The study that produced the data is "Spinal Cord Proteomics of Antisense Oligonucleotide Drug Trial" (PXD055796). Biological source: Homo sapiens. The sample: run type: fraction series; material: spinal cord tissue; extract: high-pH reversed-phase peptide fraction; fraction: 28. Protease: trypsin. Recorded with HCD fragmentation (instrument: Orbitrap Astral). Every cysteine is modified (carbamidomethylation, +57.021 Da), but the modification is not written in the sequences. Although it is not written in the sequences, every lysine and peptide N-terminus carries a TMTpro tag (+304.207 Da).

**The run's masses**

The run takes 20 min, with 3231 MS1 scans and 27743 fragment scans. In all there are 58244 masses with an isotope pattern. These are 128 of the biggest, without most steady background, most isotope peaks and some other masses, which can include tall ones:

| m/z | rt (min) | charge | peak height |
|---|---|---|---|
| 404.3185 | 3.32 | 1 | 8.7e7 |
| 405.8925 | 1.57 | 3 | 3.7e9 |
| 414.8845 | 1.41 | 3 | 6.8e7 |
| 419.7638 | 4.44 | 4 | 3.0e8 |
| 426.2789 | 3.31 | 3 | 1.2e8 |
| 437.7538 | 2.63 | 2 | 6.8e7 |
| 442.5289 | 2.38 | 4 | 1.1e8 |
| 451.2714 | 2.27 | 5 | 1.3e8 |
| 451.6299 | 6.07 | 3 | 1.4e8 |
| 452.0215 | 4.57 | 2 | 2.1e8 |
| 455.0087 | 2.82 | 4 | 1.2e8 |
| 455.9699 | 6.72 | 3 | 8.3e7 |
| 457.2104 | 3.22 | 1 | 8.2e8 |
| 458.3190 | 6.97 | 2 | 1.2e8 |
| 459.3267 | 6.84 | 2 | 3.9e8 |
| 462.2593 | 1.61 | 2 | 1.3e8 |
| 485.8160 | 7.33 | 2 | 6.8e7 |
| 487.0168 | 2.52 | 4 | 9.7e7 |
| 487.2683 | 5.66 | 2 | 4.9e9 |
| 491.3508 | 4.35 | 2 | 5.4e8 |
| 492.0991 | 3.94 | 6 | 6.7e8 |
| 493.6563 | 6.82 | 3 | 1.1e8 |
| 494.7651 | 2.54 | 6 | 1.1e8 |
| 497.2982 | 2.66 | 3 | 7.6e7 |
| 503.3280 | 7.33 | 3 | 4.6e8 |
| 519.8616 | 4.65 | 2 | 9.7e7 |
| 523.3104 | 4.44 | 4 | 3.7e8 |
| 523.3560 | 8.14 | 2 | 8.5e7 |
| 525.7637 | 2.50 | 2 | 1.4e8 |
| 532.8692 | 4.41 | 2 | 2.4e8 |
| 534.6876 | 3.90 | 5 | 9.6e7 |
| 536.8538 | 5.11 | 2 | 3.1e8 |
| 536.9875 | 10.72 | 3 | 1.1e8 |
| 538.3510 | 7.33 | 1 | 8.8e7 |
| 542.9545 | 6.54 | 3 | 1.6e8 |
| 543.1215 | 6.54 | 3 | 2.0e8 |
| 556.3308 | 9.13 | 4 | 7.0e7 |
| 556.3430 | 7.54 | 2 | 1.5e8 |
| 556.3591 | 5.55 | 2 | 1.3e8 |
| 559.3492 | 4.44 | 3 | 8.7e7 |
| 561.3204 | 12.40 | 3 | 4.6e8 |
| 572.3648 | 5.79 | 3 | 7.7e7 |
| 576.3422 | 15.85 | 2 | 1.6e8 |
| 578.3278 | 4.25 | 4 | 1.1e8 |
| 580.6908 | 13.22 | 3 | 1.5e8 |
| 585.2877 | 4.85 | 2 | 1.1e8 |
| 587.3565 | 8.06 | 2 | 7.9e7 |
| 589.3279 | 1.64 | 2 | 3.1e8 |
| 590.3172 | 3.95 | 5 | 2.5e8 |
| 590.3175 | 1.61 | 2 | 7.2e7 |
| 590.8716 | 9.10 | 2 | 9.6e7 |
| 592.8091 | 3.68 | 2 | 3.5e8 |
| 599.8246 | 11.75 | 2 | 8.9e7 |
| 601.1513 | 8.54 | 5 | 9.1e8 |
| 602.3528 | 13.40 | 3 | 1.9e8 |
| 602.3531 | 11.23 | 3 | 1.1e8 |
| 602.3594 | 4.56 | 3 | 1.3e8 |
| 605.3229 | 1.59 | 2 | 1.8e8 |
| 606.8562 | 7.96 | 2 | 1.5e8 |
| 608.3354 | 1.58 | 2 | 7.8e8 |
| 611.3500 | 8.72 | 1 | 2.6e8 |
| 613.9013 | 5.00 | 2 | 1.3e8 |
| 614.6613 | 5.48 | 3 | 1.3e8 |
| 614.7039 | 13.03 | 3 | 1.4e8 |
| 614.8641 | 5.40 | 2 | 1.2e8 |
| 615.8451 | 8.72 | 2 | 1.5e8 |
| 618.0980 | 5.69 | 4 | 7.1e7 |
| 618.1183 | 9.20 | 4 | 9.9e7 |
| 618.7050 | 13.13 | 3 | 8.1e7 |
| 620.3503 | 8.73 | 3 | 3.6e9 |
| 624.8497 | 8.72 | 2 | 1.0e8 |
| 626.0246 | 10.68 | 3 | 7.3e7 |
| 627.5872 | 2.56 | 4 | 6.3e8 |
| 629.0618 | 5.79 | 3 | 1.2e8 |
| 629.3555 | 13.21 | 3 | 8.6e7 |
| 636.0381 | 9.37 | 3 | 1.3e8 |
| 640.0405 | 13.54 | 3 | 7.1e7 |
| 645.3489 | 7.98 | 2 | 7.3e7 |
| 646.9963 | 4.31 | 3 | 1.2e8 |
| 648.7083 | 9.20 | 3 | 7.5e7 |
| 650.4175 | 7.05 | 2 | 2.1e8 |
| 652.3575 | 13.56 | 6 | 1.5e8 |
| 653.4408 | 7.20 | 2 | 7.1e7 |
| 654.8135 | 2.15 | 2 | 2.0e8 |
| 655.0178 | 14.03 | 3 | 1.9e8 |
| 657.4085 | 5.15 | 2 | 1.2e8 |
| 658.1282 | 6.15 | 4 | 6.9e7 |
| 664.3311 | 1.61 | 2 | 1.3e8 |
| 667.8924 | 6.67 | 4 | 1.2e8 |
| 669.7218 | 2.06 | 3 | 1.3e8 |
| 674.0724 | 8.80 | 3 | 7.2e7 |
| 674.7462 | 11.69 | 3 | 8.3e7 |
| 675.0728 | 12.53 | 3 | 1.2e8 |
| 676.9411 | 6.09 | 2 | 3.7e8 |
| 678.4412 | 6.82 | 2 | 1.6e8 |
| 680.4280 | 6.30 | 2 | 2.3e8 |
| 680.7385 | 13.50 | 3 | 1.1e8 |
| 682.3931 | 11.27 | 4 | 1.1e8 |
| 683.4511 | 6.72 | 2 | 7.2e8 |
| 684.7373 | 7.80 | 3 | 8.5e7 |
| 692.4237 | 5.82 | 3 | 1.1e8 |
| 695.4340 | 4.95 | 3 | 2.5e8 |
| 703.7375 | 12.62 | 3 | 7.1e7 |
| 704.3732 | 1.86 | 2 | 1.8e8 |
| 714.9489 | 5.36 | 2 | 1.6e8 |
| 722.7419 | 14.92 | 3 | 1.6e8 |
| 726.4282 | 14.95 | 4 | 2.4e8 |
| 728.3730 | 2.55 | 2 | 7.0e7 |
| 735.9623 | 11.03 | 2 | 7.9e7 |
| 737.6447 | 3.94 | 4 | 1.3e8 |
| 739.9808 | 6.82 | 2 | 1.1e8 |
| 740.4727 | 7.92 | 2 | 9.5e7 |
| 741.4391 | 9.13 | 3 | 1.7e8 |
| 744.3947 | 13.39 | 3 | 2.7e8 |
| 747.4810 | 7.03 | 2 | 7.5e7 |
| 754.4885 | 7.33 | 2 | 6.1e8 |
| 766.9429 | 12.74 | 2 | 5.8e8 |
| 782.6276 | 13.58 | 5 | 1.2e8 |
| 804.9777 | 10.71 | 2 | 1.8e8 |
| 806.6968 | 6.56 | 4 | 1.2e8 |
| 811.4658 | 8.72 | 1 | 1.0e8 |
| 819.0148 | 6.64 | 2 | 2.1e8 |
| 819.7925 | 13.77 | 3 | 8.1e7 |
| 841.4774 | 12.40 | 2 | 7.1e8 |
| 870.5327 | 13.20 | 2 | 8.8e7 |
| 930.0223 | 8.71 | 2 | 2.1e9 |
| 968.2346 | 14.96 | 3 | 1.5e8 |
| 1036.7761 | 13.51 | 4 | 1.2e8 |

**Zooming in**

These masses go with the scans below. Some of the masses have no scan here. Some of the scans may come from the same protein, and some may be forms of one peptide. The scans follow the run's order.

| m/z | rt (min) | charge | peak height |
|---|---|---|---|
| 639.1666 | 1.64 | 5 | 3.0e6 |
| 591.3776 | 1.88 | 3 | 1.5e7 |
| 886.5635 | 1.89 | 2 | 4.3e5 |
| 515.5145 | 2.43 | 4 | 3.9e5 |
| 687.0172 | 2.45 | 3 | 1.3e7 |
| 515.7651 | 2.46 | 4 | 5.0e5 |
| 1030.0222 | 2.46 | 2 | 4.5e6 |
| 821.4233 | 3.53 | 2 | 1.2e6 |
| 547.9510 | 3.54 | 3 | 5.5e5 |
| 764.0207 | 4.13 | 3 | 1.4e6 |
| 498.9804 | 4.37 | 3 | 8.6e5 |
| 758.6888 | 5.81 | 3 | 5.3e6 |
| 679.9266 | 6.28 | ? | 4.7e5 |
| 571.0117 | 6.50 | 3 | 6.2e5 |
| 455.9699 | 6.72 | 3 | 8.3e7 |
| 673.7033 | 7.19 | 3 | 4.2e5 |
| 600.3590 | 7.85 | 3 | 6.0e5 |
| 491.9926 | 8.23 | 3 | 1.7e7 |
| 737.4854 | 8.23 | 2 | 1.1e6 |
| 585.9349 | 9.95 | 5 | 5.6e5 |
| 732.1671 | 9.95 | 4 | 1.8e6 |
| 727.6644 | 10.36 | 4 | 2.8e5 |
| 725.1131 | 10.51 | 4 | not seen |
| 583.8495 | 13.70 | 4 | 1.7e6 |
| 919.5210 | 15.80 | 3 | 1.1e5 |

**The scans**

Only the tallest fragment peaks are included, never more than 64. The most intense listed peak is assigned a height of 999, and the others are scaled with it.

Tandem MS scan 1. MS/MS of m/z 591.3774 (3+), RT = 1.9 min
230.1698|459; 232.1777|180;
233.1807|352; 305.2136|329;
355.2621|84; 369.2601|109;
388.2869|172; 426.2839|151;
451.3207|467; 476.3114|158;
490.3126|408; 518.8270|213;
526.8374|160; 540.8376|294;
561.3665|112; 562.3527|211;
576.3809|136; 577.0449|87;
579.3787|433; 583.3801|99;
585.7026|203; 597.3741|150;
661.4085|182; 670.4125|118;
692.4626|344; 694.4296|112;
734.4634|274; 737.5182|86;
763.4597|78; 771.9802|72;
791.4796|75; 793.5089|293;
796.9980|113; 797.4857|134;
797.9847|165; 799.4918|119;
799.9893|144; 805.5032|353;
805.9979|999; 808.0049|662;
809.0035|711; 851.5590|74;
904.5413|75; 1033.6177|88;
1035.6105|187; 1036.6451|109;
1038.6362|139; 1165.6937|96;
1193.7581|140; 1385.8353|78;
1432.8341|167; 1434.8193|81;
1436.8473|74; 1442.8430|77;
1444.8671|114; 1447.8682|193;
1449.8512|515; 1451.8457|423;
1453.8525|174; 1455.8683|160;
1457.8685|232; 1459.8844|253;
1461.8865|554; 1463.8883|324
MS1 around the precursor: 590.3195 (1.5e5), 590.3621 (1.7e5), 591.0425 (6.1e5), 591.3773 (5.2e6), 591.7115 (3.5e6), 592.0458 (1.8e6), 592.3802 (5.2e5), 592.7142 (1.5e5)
Matches:
#1 KNQTLQK [0.99]
Protein: Spectrin beta chain, non-erythrocytic 1 (SPTBN1, Q01082) (or a close relative)
Ions assigned: 451.3207 -> y1; 579.3787 -> y2; 692.4626 -> y3; 793.5089 -> y4; 1035.6105 -> y6; 737.5182 -> b1; 369.2601 -> b1 2+; 851.5590 -> b2; 426.2839 -> b2 2+; 490.3126 -> b3 2+; 540.8376 -> b4 2+; 1193.7581 -> b5; 597.3741 -> b5 2+; 661.4085 -> b6 2+; 561.3665 -> y2-H2O; 562.3527 -> y2-NH3; 904.5413 -> y5-NH3; 585.7026 -> precursor-NH3 3+; 305.2136 -> cleaved tag

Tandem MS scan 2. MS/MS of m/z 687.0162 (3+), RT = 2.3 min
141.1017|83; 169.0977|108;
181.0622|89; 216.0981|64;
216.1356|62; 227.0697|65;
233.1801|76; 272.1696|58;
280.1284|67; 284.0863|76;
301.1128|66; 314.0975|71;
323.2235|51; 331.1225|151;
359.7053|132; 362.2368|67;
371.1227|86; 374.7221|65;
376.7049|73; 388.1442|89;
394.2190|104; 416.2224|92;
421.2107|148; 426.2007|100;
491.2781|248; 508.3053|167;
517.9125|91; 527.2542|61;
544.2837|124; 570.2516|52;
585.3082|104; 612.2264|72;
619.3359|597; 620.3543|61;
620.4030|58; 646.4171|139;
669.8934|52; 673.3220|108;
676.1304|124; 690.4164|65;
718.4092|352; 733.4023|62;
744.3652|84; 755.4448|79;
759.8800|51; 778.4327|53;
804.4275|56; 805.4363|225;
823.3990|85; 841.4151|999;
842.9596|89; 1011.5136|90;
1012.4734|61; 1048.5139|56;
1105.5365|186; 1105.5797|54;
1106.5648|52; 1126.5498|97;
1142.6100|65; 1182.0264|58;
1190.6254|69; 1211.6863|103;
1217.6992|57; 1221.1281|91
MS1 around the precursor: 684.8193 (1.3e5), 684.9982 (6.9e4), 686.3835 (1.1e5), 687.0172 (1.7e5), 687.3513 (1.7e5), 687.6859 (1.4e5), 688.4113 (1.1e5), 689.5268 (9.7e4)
Matches:
#1 GEQVSQN[+0.9840]GLPAEQGSPR [0.98]
Protein: Spectrin beta chain, non-erythrocytic 1 (SPTBN1, Q01082)
Ions assigned: 272.1696 -> y2; 416.2224 -> y4; 544.2837 -> y5; 673.3220 -> y6; 744.3652 -> y7; 841.4151 -> y8; 421.2107 -> y8 2+; 1011.5136 -> y10; 1126.5498 -> y11; 362.2368 -> b1; 491.2781 -> b2; 619.3359 -> b3; 718.4092 -> b4; 805.4363 -> b5; 1048.5139 -> b7; 1105.5365 -> b8; 527.2542 -> y5-NH3; 823.3990 -> y8-H2O; 141.1017 -> int. PA-CO; 169.0977 -> int. PA; 216.0981 -> int. SQ; 301.1128 -> int. QN[+0.9840]G; 331.1225 -> int. SQN[+0.9840]; 388.1442 -> int. SQN[+0.9840]G; 426.2007 -> int. PAEQ; 570.2516 -> int. PAEQGS

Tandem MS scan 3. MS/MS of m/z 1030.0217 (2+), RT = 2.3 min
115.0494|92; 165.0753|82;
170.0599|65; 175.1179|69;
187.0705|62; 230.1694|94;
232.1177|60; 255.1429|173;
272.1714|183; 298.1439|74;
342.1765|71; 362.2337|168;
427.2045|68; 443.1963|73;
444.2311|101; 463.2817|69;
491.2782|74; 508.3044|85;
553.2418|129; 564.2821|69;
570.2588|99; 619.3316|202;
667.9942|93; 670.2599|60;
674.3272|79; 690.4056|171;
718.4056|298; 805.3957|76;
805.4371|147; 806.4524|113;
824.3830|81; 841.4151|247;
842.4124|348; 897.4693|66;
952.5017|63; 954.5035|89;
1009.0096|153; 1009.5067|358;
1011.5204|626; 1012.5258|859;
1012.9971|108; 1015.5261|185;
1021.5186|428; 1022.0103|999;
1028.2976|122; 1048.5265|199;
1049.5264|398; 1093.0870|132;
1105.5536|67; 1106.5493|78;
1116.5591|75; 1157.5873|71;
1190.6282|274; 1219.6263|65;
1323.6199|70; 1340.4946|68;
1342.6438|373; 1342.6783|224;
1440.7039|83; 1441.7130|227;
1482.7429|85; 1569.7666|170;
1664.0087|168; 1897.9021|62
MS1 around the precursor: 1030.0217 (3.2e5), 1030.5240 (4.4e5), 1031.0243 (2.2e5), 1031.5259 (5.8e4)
Same neutral mass as scan 2, in a different charge state and at about the same time. Recurring here: scan 2's b3, b4, b5, b7, b8, y2, y8 and y10.
Matches:
#1 GEQVSQN[+0.9840]GLPAEQGSPR [0.98]
Protein: Spectrin beta chain, non-erythrocytic 1 (SPTBN1, Q01082)
Ions assigned: 175.1179 -> y1; 272.1714 -> y2; 841.4151 -> y8; 954.5035 -> y9; 1011.5204 -> y10; 1440.7039 -> y14; 362.2337 -> b1; 491.2782 -> b2; 619.3316 -> b3; 718.4056 -> b4; 805.4371 -> b5; 1048.5265 -> b7; 1105.5536 -> b8; 255.1429 -> y2-NH3; 342.1765 -> y3-NH3; 824.3830 -> y8-NH3; 1323.6199 -> y13-H2O; 463.2817 -> a2; 690.4056 -> a4; 1021.5186 -> precursor-NH3 2+; 1106.5493 -> b8 13C

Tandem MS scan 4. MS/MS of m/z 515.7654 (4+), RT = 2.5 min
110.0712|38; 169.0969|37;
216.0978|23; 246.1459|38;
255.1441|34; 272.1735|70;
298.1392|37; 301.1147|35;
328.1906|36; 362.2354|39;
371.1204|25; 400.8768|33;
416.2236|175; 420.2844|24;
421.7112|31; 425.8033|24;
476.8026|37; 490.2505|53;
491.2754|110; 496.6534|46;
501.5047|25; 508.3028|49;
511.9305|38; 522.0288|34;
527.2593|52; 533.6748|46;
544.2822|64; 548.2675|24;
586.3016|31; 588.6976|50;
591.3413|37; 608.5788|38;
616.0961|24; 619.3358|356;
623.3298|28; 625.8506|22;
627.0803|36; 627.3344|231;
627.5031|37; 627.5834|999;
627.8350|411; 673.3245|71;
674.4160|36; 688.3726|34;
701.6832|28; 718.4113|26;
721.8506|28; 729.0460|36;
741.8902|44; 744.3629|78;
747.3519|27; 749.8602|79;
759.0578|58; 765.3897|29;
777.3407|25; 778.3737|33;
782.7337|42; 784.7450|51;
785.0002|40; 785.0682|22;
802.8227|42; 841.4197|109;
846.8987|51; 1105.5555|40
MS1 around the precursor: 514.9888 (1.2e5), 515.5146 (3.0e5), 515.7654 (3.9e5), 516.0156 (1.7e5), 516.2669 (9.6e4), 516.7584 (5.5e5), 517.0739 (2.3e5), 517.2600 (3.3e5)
Matches:
#1 GEQVSQN[+0.9840]GLPAEQGSPR isolated at M+1 [0.85]
Protein: Spectrin beta chain, non-erythrocytic 1 (SPTBN1, Q01082)
Ions assigned: 272.1735 -> y2; 416.2236 -> y4; 544.2822 -> y5; 673.3245 -> y6; 744.3629 -> y7; 841.4197 -> y8; 362.2354 -> b1; 491.2754 -> b2; 619.3358 -> b3; 718.4113 -> b4; 1105.5555 -> b8; 255.1441 -> y2-NH3; 527.2593 -> y5-NH3; 591.3413 -> a3; 298.1392 -> int. PAE; 301.1147 -> int. QN[+0.9840]G

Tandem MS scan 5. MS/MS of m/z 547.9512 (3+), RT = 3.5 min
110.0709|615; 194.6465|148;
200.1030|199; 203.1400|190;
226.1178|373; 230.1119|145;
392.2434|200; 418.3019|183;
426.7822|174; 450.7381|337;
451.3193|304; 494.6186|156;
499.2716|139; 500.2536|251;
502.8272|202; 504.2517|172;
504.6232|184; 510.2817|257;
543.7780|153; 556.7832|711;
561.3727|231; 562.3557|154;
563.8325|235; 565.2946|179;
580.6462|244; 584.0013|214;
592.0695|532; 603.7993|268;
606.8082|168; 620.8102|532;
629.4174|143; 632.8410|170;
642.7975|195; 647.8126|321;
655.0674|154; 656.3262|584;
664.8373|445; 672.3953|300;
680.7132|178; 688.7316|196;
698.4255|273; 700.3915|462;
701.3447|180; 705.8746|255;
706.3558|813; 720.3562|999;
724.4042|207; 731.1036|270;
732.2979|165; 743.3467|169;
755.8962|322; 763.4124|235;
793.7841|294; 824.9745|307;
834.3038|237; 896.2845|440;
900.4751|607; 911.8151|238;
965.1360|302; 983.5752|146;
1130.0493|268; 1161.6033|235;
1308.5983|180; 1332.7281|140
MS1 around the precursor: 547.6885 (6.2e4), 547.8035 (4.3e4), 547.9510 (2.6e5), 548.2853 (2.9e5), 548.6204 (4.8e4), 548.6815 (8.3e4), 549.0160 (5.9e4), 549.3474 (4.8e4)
Matches:
#1 LESEHPDQAQAI [0.99]
Protein: Spectrin beta chain, non-erythrocytic 1 (SPTBN1, Q01082)
Ions assigned: 203.1400 -> y2; 418.3019 -> b1; 763.4124 -> b4; 900.4751 -> b5; 450.7381 -> b5 2+; 499.2716 -> b6 2+; 556.7832 -> b7 2+; 620.8102 -> b8 2+; 656.3262 -> b9 2+; 720.3562 -> b10 2+; 647.8126 -> b9-NH3 2+; 110.0709 -> imm(H)

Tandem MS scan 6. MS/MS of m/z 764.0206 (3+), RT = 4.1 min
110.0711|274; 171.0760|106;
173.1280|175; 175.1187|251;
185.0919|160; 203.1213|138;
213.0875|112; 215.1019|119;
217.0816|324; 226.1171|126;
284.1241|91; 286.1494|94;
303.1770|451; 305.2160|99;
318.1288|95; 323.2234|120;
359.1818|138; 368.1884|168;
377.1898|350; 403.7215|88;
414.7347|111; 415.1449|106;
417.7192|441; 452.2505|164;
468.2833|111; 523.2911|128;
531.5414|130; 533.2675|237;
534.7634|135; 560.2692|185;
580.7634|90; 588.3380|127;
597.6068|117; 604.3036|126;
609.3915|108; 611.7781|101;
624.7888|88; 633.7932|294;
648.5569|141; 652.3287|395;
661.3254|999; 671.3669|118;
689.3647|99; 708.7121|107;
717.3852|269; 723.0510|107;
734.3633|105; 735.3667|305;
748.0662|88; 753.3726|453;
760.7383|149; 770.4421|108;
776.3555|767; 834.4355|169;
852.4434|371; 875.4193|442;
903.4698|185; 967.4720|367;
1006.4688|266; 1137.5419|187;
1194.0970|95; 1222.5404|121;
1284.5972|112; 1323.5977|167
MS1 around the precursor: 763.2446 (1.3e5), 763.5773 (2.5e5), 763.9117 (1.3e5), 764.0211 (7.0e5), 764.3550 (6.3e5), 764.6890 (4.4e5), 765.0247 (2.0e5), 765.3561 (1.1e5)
Matches:
#1 M[+15.9949]AETVDTSEMVN[+0.9840]GATEQR [0.99]
Protein: Spectrin beta chain, non-erythrocytic 1 (SPTBN1, Q01082)
Ions assigned: 175.1187 -> y1; 303.1770 -> y2; 533.2675 -> y4; 604.3036 -> y5; 661.3254 -> y6; 776.3555 -> y7; 875.4193 -> y8; 1006.4688 -> y9; 1222.5404 -> y11; 611.7781 -> y11 2+; 1323.5977 -> y12; 452.2505 -> b1; 523.2911 -> b2; 652.3287 -> b3; 753.3726 -> b4; 852.4434 -> b5; 967.4720 -> b6; 1284.5972 -> b9; 286.1494 -> y2-NH3; 735.3667 -> b4-H2O; 834.4355 -> b5-H2O; 903.4698 -> b6-CH4SO; 1137.5419 -> b8-H2O; 215.1019 -> int. VD; 217.0816 -> int. DT; 318.1288 -> int. TSE; 305.2160 -> cleaved tag

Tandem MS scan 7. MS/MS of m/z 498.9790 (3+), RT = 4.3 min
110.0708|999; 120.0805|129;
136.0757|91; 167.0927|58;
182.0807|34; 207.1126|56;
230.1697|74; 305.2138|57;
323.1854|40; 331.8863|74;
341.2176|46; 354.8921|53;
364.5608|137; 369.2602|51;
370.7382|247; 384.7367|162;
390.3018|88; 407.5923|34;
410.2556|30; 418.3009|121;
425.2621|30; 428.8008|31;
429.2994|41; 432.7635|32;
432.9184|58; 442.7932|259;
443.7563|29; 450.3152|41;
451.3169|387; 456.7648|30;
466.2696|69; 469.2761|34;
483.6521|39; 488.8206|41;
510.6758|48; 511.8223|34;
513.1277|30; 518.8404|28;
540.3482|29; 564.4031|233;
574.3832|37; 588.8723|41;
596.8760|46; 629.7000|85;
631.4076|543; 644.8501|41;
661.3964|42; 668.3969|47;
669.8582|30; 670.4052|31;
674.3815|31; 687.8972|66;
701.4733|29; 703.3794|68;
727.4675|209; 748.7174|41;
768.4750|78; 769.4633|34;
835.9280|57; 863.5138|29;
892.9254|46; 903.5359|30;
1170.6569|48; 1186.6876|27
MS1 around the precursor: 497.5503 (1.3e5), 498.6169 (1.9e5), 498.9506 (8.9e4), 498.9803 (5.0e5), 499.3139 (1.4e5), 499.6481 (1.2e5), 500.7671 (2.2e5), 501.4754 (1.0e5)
Matches:
#1 IVGGHYLK [0.98]
Protein: Ras GTPase-activating protein 2 (RASA2, Q15283)
Ions assigned: 451.3169 -> y1; 564.4031 -> y2; 727.4675 -> y3; 432.7635 -> y4 2+; 418.3009 -> b1; 574.3832 -> b3; 631.4076 -> b4; 768.4750 -> b5; 384.7367 -> b5 2+; 466.2696 -> b6 2+; 390.3018 -> a1; 110.0708 -> imm(H); 136.0757 -> imm(Y); 305.2138 -> cleaved tag

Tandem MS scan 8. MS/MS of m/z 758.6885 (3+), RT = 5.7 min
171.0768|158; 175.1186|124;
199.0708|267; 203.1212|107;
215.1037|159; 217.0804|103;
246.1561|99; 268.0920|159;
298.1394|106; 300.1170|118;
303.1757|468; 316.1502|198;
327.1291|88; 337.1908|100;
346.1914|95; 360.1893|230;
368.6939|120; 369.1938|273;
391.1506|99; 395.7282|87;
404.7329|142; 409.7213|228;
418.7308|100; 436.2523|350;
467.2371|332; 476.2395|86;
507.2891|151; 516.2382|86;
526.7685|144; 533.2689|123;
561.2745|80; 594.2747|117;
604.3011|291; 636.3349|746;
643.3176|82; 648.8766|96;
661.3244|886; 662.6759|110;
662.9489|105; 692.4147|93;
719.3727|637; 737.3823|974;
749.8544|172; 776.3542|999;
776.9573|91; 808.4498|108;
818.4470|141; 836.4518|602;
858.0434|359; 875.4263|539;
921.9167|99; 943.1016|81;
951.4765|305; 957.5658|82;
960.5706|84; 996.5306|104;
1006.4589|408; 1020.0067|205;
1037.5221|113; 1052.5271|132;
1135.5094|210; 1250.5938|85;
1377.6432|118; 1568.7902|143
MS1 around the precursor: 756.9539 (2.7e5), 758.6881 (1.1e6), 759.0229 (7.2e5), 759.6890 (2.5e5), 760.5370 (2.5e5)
Compared with scan 6, the neutral mass is about 16.00 Da lighter. The peaks in common include scan 6's y1, y2, y4, y5, y6, y7, y8 and y9. Shifted by that mass: scan 6's b1 to 436.2523, b2 to 507.2891, b3 to 636.3349, b4 to 737.3823, b5 to 836.4518.
Matches:
#1 MAETVDTSEMVN[+0.9840]GATEQR [0.99]
Protein: Spectrin beta chain, non-erythrocytic 1 (SPTBN1, Q01082)
Ions assigned: 175.1186 -> y1; 303.1757 -> y2; 533.2689 -> y4; 604.3011 -> y5; 661.3244 -> y6; 776.3542 -> y7; 875.4263 -> y8; 1006.4589 -> y9; 1135.5094 -> y10; 436.2523 -> b1; 507.2891 -> b2; 636.3349 -> b3; 737.3823 -> b4; 836.4518 -> b5; 951.4765 -> b6; 1052.5271 -> b7; 516.2382 -> y4-NH3; 643.3176 -> y6-H2O; 719.3727 -> b4-H2O; 818.4470 -> b5-H2O; 1250.5938 -> b9-H2O; 808.4498 -> a5; 199.0708 -> int. DT-H2O; 215.1037 -> int. VD; 217.0804 -> int. DT; 298.1394 -> int. TVD-H2O; 316.1502 -> int. TVD

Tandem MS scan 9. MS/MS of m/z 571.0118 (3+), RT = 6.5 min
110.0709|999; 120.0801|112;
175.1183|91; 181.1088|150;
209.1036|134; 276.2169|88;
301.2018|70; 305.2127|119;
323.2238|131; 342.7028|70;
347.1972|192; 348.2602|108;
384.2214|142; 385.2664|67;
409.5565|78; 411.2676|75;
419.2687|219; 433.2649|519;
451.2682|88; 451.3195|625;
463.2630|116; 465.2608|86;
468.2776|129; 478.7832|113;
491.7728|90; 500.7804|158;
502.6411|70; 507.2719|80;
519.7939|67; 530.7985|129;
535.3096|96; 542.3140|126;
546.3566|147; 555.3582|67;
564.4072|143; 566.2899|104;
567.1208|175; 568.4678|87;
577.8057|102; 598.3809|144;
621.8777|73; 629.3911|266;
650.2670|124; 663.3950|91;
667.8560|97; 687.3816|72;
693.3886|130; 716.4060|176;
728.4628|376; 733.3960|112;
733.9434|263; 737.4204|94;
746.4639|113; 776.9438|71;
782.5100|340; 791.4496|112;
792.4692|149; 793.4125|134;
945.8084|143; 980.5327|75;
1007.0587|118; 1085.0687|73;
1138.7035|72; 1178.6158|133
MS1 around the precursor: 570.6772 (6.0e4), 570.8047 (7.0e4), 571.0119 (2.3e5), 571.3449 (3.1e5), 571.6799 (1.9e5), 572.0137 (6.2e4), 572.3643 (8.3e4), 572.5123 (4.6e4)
Matches:
#1 QLM[+15.9949]VHAFIK [0.99]
Protein: Dual specificity mitogen-activated protein kinase kinase 1 (MAP2K1, Q02750)
Ions assigned: 451.3195 -> y1; 564.4072 -> y2; 782.5100 -> y4; 433.2649 -> b1; 546.3566 -> b2; 693.3886 -> b3; 792.4692 -> b4; 465.2608 -> b5 2+; 500.7804 -> b6 2+; 629.3911 -> b3-CH4SO; 728.4628 -> b4-CH4SO; 491.7728 -> b6-H2O 2+; 110.0709 -> imm(H); 120.0801 -> imm(F); 305.2127 -> cleaved tag

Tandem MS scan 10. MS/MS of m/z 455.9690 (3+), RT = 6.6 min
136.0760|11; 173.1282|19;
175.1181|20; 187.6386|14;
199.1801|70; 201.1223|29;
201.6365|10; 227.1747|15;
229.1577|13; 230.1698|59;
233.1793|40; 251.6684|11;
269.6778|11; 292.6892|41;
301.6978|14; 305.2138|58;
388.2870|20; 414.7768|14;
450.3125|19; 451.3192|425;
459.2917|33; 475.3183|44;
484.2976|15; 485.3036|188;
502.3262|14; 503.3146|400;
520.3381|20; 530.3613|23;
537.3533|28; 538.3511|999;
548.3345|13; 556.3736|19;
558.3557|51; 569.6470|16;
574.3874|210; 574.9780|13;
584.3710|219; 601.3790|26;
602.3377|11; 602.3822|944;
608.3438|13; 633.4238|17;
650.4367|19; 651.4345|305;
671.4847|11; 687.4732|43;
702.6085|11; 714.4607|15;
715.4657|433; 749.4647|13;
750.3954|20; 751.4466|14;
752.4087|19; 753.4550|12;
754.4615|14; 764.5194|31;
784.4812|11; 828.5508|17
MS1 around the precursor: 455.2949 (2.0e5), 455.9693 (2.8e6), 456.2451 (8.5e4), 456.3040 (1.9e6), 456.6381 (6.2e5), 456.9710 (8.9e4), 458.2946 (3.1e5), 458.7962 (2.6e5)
Matches:
#1 PTVIISK [0.80]
Ions assigned: 451.3192 -> y1; 538.3511 -> y2; 269.6778 -> y2 2+; 651.4345 -> y3; 764.5194 -> y4; 503.3146 -> b2; 602.3822 -> b3; 715.4657 -> b4; 828.5508 -> b5; 520.3381 -> y2-H2O; 633.4238 -> y3-H2O; 485.3036 -> b2-H2O; 584.3710 -> b3-H2O; 475.3183 -> a2; 574.3874 -> a3; 687.4732 -> a4; 173.1282 -> int. TV-CO; 199.1801 -> int. II-CO; 201.1223 -> int. TV; 227.1747 -> int. II; 305.2138 -> cleaved tag

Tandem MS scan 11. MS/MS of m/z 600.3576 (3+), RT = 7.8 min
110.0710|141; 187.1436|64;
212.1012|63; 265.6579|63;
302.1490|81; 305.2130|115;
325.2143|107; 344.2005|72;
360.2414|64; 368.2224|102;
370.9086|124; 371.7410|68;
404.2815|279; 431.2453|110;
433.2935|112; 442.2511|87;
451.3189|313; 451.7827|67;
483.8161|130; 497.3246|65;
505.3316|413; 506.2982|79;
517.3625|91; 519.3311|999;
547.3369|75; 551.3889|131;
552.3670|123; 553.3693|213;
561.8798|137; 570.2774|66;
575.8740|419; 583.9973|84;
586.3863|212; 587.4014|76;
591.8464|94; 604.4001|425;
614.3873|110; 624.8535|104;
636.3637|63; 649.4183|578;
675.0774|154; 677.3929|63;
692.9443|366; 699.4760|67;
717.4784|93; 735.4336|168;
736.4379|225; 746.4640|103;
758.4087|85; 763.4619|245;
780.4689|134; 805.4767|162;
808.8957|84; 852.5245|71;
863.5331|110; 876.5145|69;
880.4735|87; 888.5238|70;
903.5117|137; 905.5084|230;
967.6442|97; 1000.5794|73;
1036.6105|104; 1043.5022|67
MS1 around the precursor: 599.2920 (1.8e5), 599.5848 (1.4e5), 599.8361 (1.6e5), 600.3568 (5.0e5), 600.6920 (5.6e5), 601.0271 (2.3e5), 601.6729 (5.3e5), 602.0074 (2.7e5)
Matches:
#1 VTVMSTINPTK [0.99]
Protein: Serine/threonine-protein kinase PRP4 homolog (PRP4K, Q13523)
Ions assigned: 451.3189 -> y1; 552.3670 -> y2; 649.4183 -> y3; 325.2143 -> y3 2+; 763.4619 -> y4; 404.2815 -> b1; 505.3316 -> b2; 604.4001 -> b3; 735.4336 -> b4; 1036.6105 -> b7; 586.3863 -> b3-H2O; 905.5084 -> b6-H2O; 305.2130 -> cleaved tag

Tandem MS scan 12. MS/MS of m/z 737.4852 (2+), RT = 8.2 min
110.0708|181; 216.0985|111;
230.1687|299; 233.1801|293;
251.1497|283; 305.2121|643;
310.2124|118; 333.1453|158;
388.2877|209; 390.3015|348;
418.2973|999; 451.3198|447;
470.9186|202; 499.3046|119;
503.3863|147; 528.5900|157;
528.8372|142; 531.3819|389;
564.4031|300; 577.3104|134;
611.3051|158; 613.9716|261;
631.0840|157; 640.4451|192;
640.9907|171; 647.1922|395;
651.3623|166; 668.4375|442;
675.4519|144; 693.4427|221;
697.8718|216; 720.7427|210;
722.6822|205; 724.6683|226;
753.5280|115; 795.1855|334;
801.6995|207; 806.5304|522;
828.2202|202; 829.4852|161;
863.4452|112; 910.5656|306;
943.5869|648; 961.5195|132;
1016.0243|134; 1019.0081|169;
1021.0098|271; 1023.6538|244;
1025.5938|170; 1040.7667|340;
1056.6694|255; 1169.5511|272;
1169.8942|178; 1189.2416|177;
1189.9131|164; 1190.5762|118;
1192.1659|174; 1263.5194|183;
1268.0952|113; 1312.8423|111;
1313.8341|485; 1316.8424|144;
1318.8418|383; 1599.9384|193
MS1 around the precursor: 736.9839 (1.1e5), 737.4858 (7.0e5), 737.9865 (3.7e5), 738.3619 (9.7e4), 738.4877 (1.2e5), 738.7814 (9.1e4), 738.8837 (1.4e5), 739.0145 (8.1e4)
Matches:
#1 LIHLEIK [0.90]
#2 LLHLELK [0.10]
Protein: Dual specificity mitogen-activated protein kinase kinase 1 (MAP2K1, Q02750) (or a close relative)
Ions assigned for the first candidate: 451.3198 -> y1; 564.4031 -> y2; 693.4427 -> y3; 806.5304 -> y4; 943.5869 -> y5; 1056.6694 -> y6; 528.8372 -> y6 2+; 418.2973 -> b1; 531.3819 -> b2; 668.4375 -> b3; 910.5656 -> b5; 1023.6538 -> b6; 390.3015 -> a1; 503.3863 -> a2; 640.4451 -> a3; 110.0708 -> imm(H); 305.2121 -> cleaved tag

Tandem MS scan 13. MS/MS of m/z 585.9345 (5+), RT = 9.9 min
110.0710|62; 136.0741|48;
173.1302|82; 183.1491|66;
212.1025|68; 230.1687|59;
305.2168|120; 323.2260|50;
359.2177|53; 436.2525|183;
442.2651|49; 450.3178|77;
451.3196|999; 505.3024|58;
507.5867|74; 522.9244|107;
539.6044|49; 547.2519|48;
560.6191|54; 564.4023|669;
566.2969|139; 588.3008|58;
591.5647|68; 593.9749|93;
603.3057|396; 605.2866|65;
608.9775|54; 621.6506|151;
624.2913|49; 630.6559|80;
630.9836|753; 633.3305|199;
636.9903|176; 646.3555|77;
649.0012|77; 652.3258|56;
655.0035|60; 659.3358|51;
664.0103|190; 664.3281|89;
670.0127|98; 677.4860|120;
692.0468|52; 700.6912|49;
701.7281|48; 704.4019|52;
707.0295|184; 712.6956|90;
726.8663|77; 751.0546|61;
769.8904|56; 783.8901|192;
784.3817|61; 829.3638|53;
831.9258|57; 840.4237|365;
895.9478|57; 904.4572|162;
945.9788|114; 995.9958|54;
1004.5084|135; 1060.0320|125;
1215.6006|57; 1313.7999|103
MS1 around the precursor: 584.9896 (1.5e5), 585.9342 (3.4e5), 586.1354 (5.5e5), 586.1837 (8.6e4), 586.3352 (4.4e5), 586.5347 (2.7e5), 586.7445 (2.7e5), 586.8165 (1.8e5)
Matches:
#1 MPLATSTDHGHNLQTVQLLIK [0.99]
Protein: Spectrin beta chain, non-erythrocytic 1 (SPTBN1, Q01082)
Ions assigned: 451.3196 -> y1; 564.4023 -> y2; 677.4860 -> y3; 436.2525 -> b1; 726.8663 -> b11 2+; 783.8901 -> b12 2+; 522.9244 -> b12 3+; 840.4237 -> b13 2+; 560.6191 -> b13 3+; 904.4572 -> b14 2+; 603.3057 -> b14 3+; 636.9903 -> b15 3+; 1004.5084 -> b16 2+; 670.0127 -> b16 3+; 712.6956 -> b17 3+; 831.9258 -> b13-NH3 2+; 895.9478 -> b14-NH3 2+; 945.9788 -> b15-H2O 2+; 995.9958 -> b16-NH3 2+; 1060.0320 -> b17-NH3 2+; 442.2651 -> int. LQTV; 110.0710 -> imm(H)

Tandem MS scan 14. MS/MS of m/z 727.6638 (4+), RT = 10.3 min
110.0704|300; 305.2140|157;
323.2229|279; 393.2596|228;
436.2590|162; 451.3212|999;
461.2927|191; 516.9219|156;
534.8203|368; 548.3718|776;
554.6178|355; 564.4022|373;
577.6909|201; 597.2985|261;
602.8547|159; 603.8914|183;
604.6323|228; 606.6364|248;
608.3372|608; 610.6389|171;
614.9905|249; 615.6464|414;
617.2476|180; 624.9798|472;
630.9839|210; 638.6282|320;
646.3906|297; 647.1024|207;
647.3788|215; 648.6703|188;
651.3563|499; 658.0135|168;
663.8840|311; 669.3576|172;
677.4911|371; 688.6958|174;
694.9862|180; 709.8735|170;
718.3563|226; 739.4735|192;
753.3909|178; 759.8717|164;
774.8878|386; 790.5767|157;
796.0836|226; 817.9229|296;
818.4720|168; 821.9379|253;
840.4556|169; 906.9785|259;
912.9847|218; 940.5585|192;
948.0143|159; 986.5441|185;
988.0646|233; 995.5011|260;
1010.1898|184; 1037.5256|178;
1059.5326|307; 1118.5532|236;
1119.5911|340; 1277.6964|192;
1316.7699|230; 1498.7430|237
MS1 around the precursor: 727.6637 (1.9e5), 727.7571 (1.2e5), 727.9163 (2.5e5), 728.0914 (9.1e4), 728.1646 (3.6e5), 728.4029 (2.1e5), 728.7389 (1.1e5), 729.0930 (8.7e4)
Matches:
#1 MPLATST[-18.0106]DHGHNLQTVQLLIK [0.35]
#2 MPLATS[-18.0106]TDHGHNLQTVQLLIK [0.25]
#3 MPLATSTD[-18.0106]HGHNLQTVQLLIK [0.20]
Protein: Spectrin beta chain, non-erythrocytic 1 (SPTBN1, Q01082)
Ions assigned for the first candidate: 451.3212 -> y1; 564.4022 -> y2; 677.4911 -> y3; 790.5767 -> y4; 436.2590 -> b1; 646.3906 -> b3; 818.4720 -> b5; 774.8878 -> b12 2+; 516.9219 -> b12 3+; 554.6178 -> b13 3+; 597.2985 -> b14 3+; 630.9839 -> b15 3+; 995.5011 -> b16 2+; 1059.5326 -> b17 2+; 110.0704 -> imm(H); 305.2140 -> cleaved tag

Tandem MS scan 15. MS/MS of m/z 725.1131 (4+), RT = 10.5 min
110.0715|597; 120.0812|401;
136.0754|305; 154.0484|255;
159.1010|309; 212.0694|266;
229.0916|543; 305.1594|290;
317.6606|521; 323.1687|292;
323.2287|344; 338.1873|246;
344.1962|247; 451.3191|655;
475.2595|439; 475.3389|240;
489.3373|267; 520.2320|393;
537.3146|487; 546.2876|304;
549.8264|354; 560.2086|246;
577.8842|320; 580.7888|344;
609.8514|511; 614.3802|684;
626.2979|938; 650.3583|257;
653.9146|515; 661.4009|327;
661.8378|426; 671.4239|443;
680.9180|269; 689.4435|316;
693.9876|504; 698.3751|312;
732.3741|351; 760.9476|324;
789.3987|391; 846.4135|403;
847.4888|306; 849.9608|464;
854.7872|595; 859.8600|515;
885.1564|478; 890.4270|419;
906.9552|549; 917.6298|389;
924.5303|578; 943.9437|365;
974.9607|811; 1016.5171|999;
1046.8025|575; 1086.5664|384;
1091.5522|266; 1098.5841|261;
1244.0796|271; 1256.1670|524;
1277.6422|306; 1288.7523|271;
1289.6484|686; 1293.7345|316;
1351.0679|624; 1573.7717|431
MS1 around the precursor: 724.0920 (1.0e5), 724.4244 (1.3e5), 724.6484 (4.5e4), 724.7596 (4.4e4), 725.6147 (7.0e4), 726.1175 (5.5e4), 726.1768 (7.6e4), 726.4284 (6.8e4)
Matches:
#1 SWHNVYCVINNQEMGFYK [0.90]
Protein: Spectrin beta chain, non-erythrocytic 1 (SPTBN1, Q01082)
Ions assigned: 451.3191 -> y1; 614.3802 -> y2; 475.2595 -> y5 2+; 1091.5522 -> b6; 546.2876 -> b6 2+; 626.2979 -> b7 2+; 732.3741 -> b9 2+; 789.3987 -> b10 2+; 846.4135 -> b11 2+; 974.9607 -> b13 2+; 110.0715 -> imm(H); 120.0812 -> imm(F); 136.0754 -> imm(Y)

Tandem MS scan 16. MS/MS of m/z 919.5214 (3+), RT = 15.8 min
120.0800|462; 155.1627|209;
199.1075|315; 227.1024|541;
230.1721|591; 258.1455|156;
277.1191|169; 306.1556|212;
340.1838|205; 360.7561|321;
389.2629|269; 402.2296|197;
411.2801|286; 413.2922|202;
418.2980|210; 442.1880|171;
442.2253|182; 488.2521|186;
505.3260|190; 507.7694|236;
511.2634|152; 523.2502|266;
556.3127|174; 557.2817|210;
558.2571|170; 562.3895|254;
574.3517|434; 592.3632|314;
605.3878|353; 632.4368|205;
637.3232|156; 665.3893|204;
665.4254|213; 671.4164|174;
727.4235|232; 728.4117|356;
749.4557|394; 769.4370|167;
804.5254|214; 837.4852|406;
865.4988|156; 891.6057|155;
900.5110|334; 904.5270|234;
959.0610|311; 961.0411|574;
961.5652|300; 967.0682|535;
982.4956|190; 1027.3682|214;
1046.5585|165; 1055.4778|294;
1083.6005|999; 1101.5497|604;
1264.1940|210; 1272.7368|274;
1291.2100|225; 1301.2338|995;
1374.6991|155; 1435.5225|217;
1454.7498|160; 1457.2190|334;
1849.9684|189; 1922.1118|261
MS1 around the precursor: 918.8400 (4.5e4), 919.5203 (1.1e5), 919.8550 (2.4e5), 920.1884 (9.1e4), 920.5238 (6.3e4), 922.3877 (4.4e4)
Matches:
#1 SISPFPELEQFLQDTIKR [0.90]
Protein: FAD synthase (FLAD1, Q8NFF5)
Ions assigned: 360.7561 -> y3 2+; 411.2801 -> y4 2+; 961.0411 -> y13 2+; 505.3260 -> b2; 592.3632 -> b3; 804.5254 -> y4-NH3; 574.3517 -> b3-H2O; 120.0800 -> imm(F)

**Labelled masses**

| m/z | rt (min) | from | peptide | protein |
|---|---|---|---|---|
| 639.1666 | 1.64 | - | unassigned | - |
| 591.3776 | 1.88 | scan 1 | KNQTLQK | SPTBN1 (or a close relative) |
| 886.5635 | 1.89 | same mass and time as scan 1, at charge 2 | KNQTLQK | SPTBN1 (or a close relative) |
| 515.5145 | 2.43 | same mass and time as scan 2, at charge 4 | GEQVSQN[+0.9840]GLPAEQGSPR | SPTBN1 |
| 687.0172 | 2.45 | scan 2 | GEQVSQN[+0.9840]GLPAEQGSPR | SPTBN1 |
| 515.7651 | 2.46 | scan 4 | GEQVSQN[+0.9840]GLPAEQGSPR isolated at M+1 | SPTBN1 |
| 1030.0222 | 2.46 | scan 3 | GEQVSQN[+0.9840]GLPAEQGSPR | SPTBN1 |
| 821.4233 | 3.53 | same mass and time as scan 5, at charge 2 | LESEHPDQAQAI | SPTBN1 |
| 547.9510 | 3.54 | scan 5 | LESEHPDQAQAI | SPTBN1 |
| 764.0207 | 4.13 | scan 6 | M[+15.9949]AETVDTSEMVN[+0.9840]GATEQR | SPTBN1 |
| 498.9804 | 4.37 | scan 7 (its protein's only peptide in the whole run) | IVGGHYLK | RASA2 (rests on one peptide) |
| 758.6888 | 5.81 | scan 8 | MAETVDTSEMVN[+0.9840]GATEQR | SPTBN1 |
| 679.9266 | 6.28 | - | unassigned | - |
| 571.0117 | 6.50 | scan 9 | QLM[+15.9949]VHAFIK | MAP2K1 |
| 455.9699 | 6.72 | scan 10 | PTVIISK (uncertain) | - |
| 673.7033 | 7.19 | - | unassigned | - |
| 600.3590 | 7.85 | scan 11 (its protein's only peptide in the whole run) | VTVMSTINPTK | PRP4K (rests on one peptide) |
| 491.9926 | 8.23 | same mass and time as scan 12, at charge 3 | LIHLEIK | MAP2K1 (or a close relative) |
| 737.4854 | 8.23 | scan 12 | LIHLEIK | MAP2K1 (or a close relative) |
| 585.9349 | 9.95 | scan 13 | MPLATSTDHGHNLQTVQLLIK | SPTBN1 |
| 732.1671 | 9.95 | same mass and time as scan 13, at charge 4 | MPLATSTDHGHNLQTVQLLIK | SPTBN1 |
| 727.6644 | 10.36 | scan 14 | MPLATST[-18.0106]DHGHNLQTVQLLIK (site uncertain) | SPTBN1 |
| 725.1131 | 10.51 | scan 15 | SWHNVYCVINNQEMGFYK | SPTBN1 |
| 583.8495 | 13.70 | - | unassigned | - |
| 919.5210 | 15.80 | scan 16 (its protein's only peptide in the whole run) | SISPFPELEQFLQDTIKR | FLAD1 (rests on one peptide) |

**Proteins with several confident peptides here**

- Scans 1, 2, 3, 4, 5, 6, 8, 13, 14 and 15: 6 peptides of Spectrin beta chain, non-erythrocytic 1 (SPTBN1, Q01082). These scans cover residues 1022-1033, 1505-1532, 2124-2158 and 2221-2238 of its 2364 residues. 1 of the peptides could also come from a close relative.
- Scans 9 and 12: 2 peptides of Dual specificity mitogen-activated protein kinase kinase 1 (MAP2K1, Q02750). These scans cover residues 98-104 and 354-362 of its 393 residues. 1 of the peptides could also come from a close relative.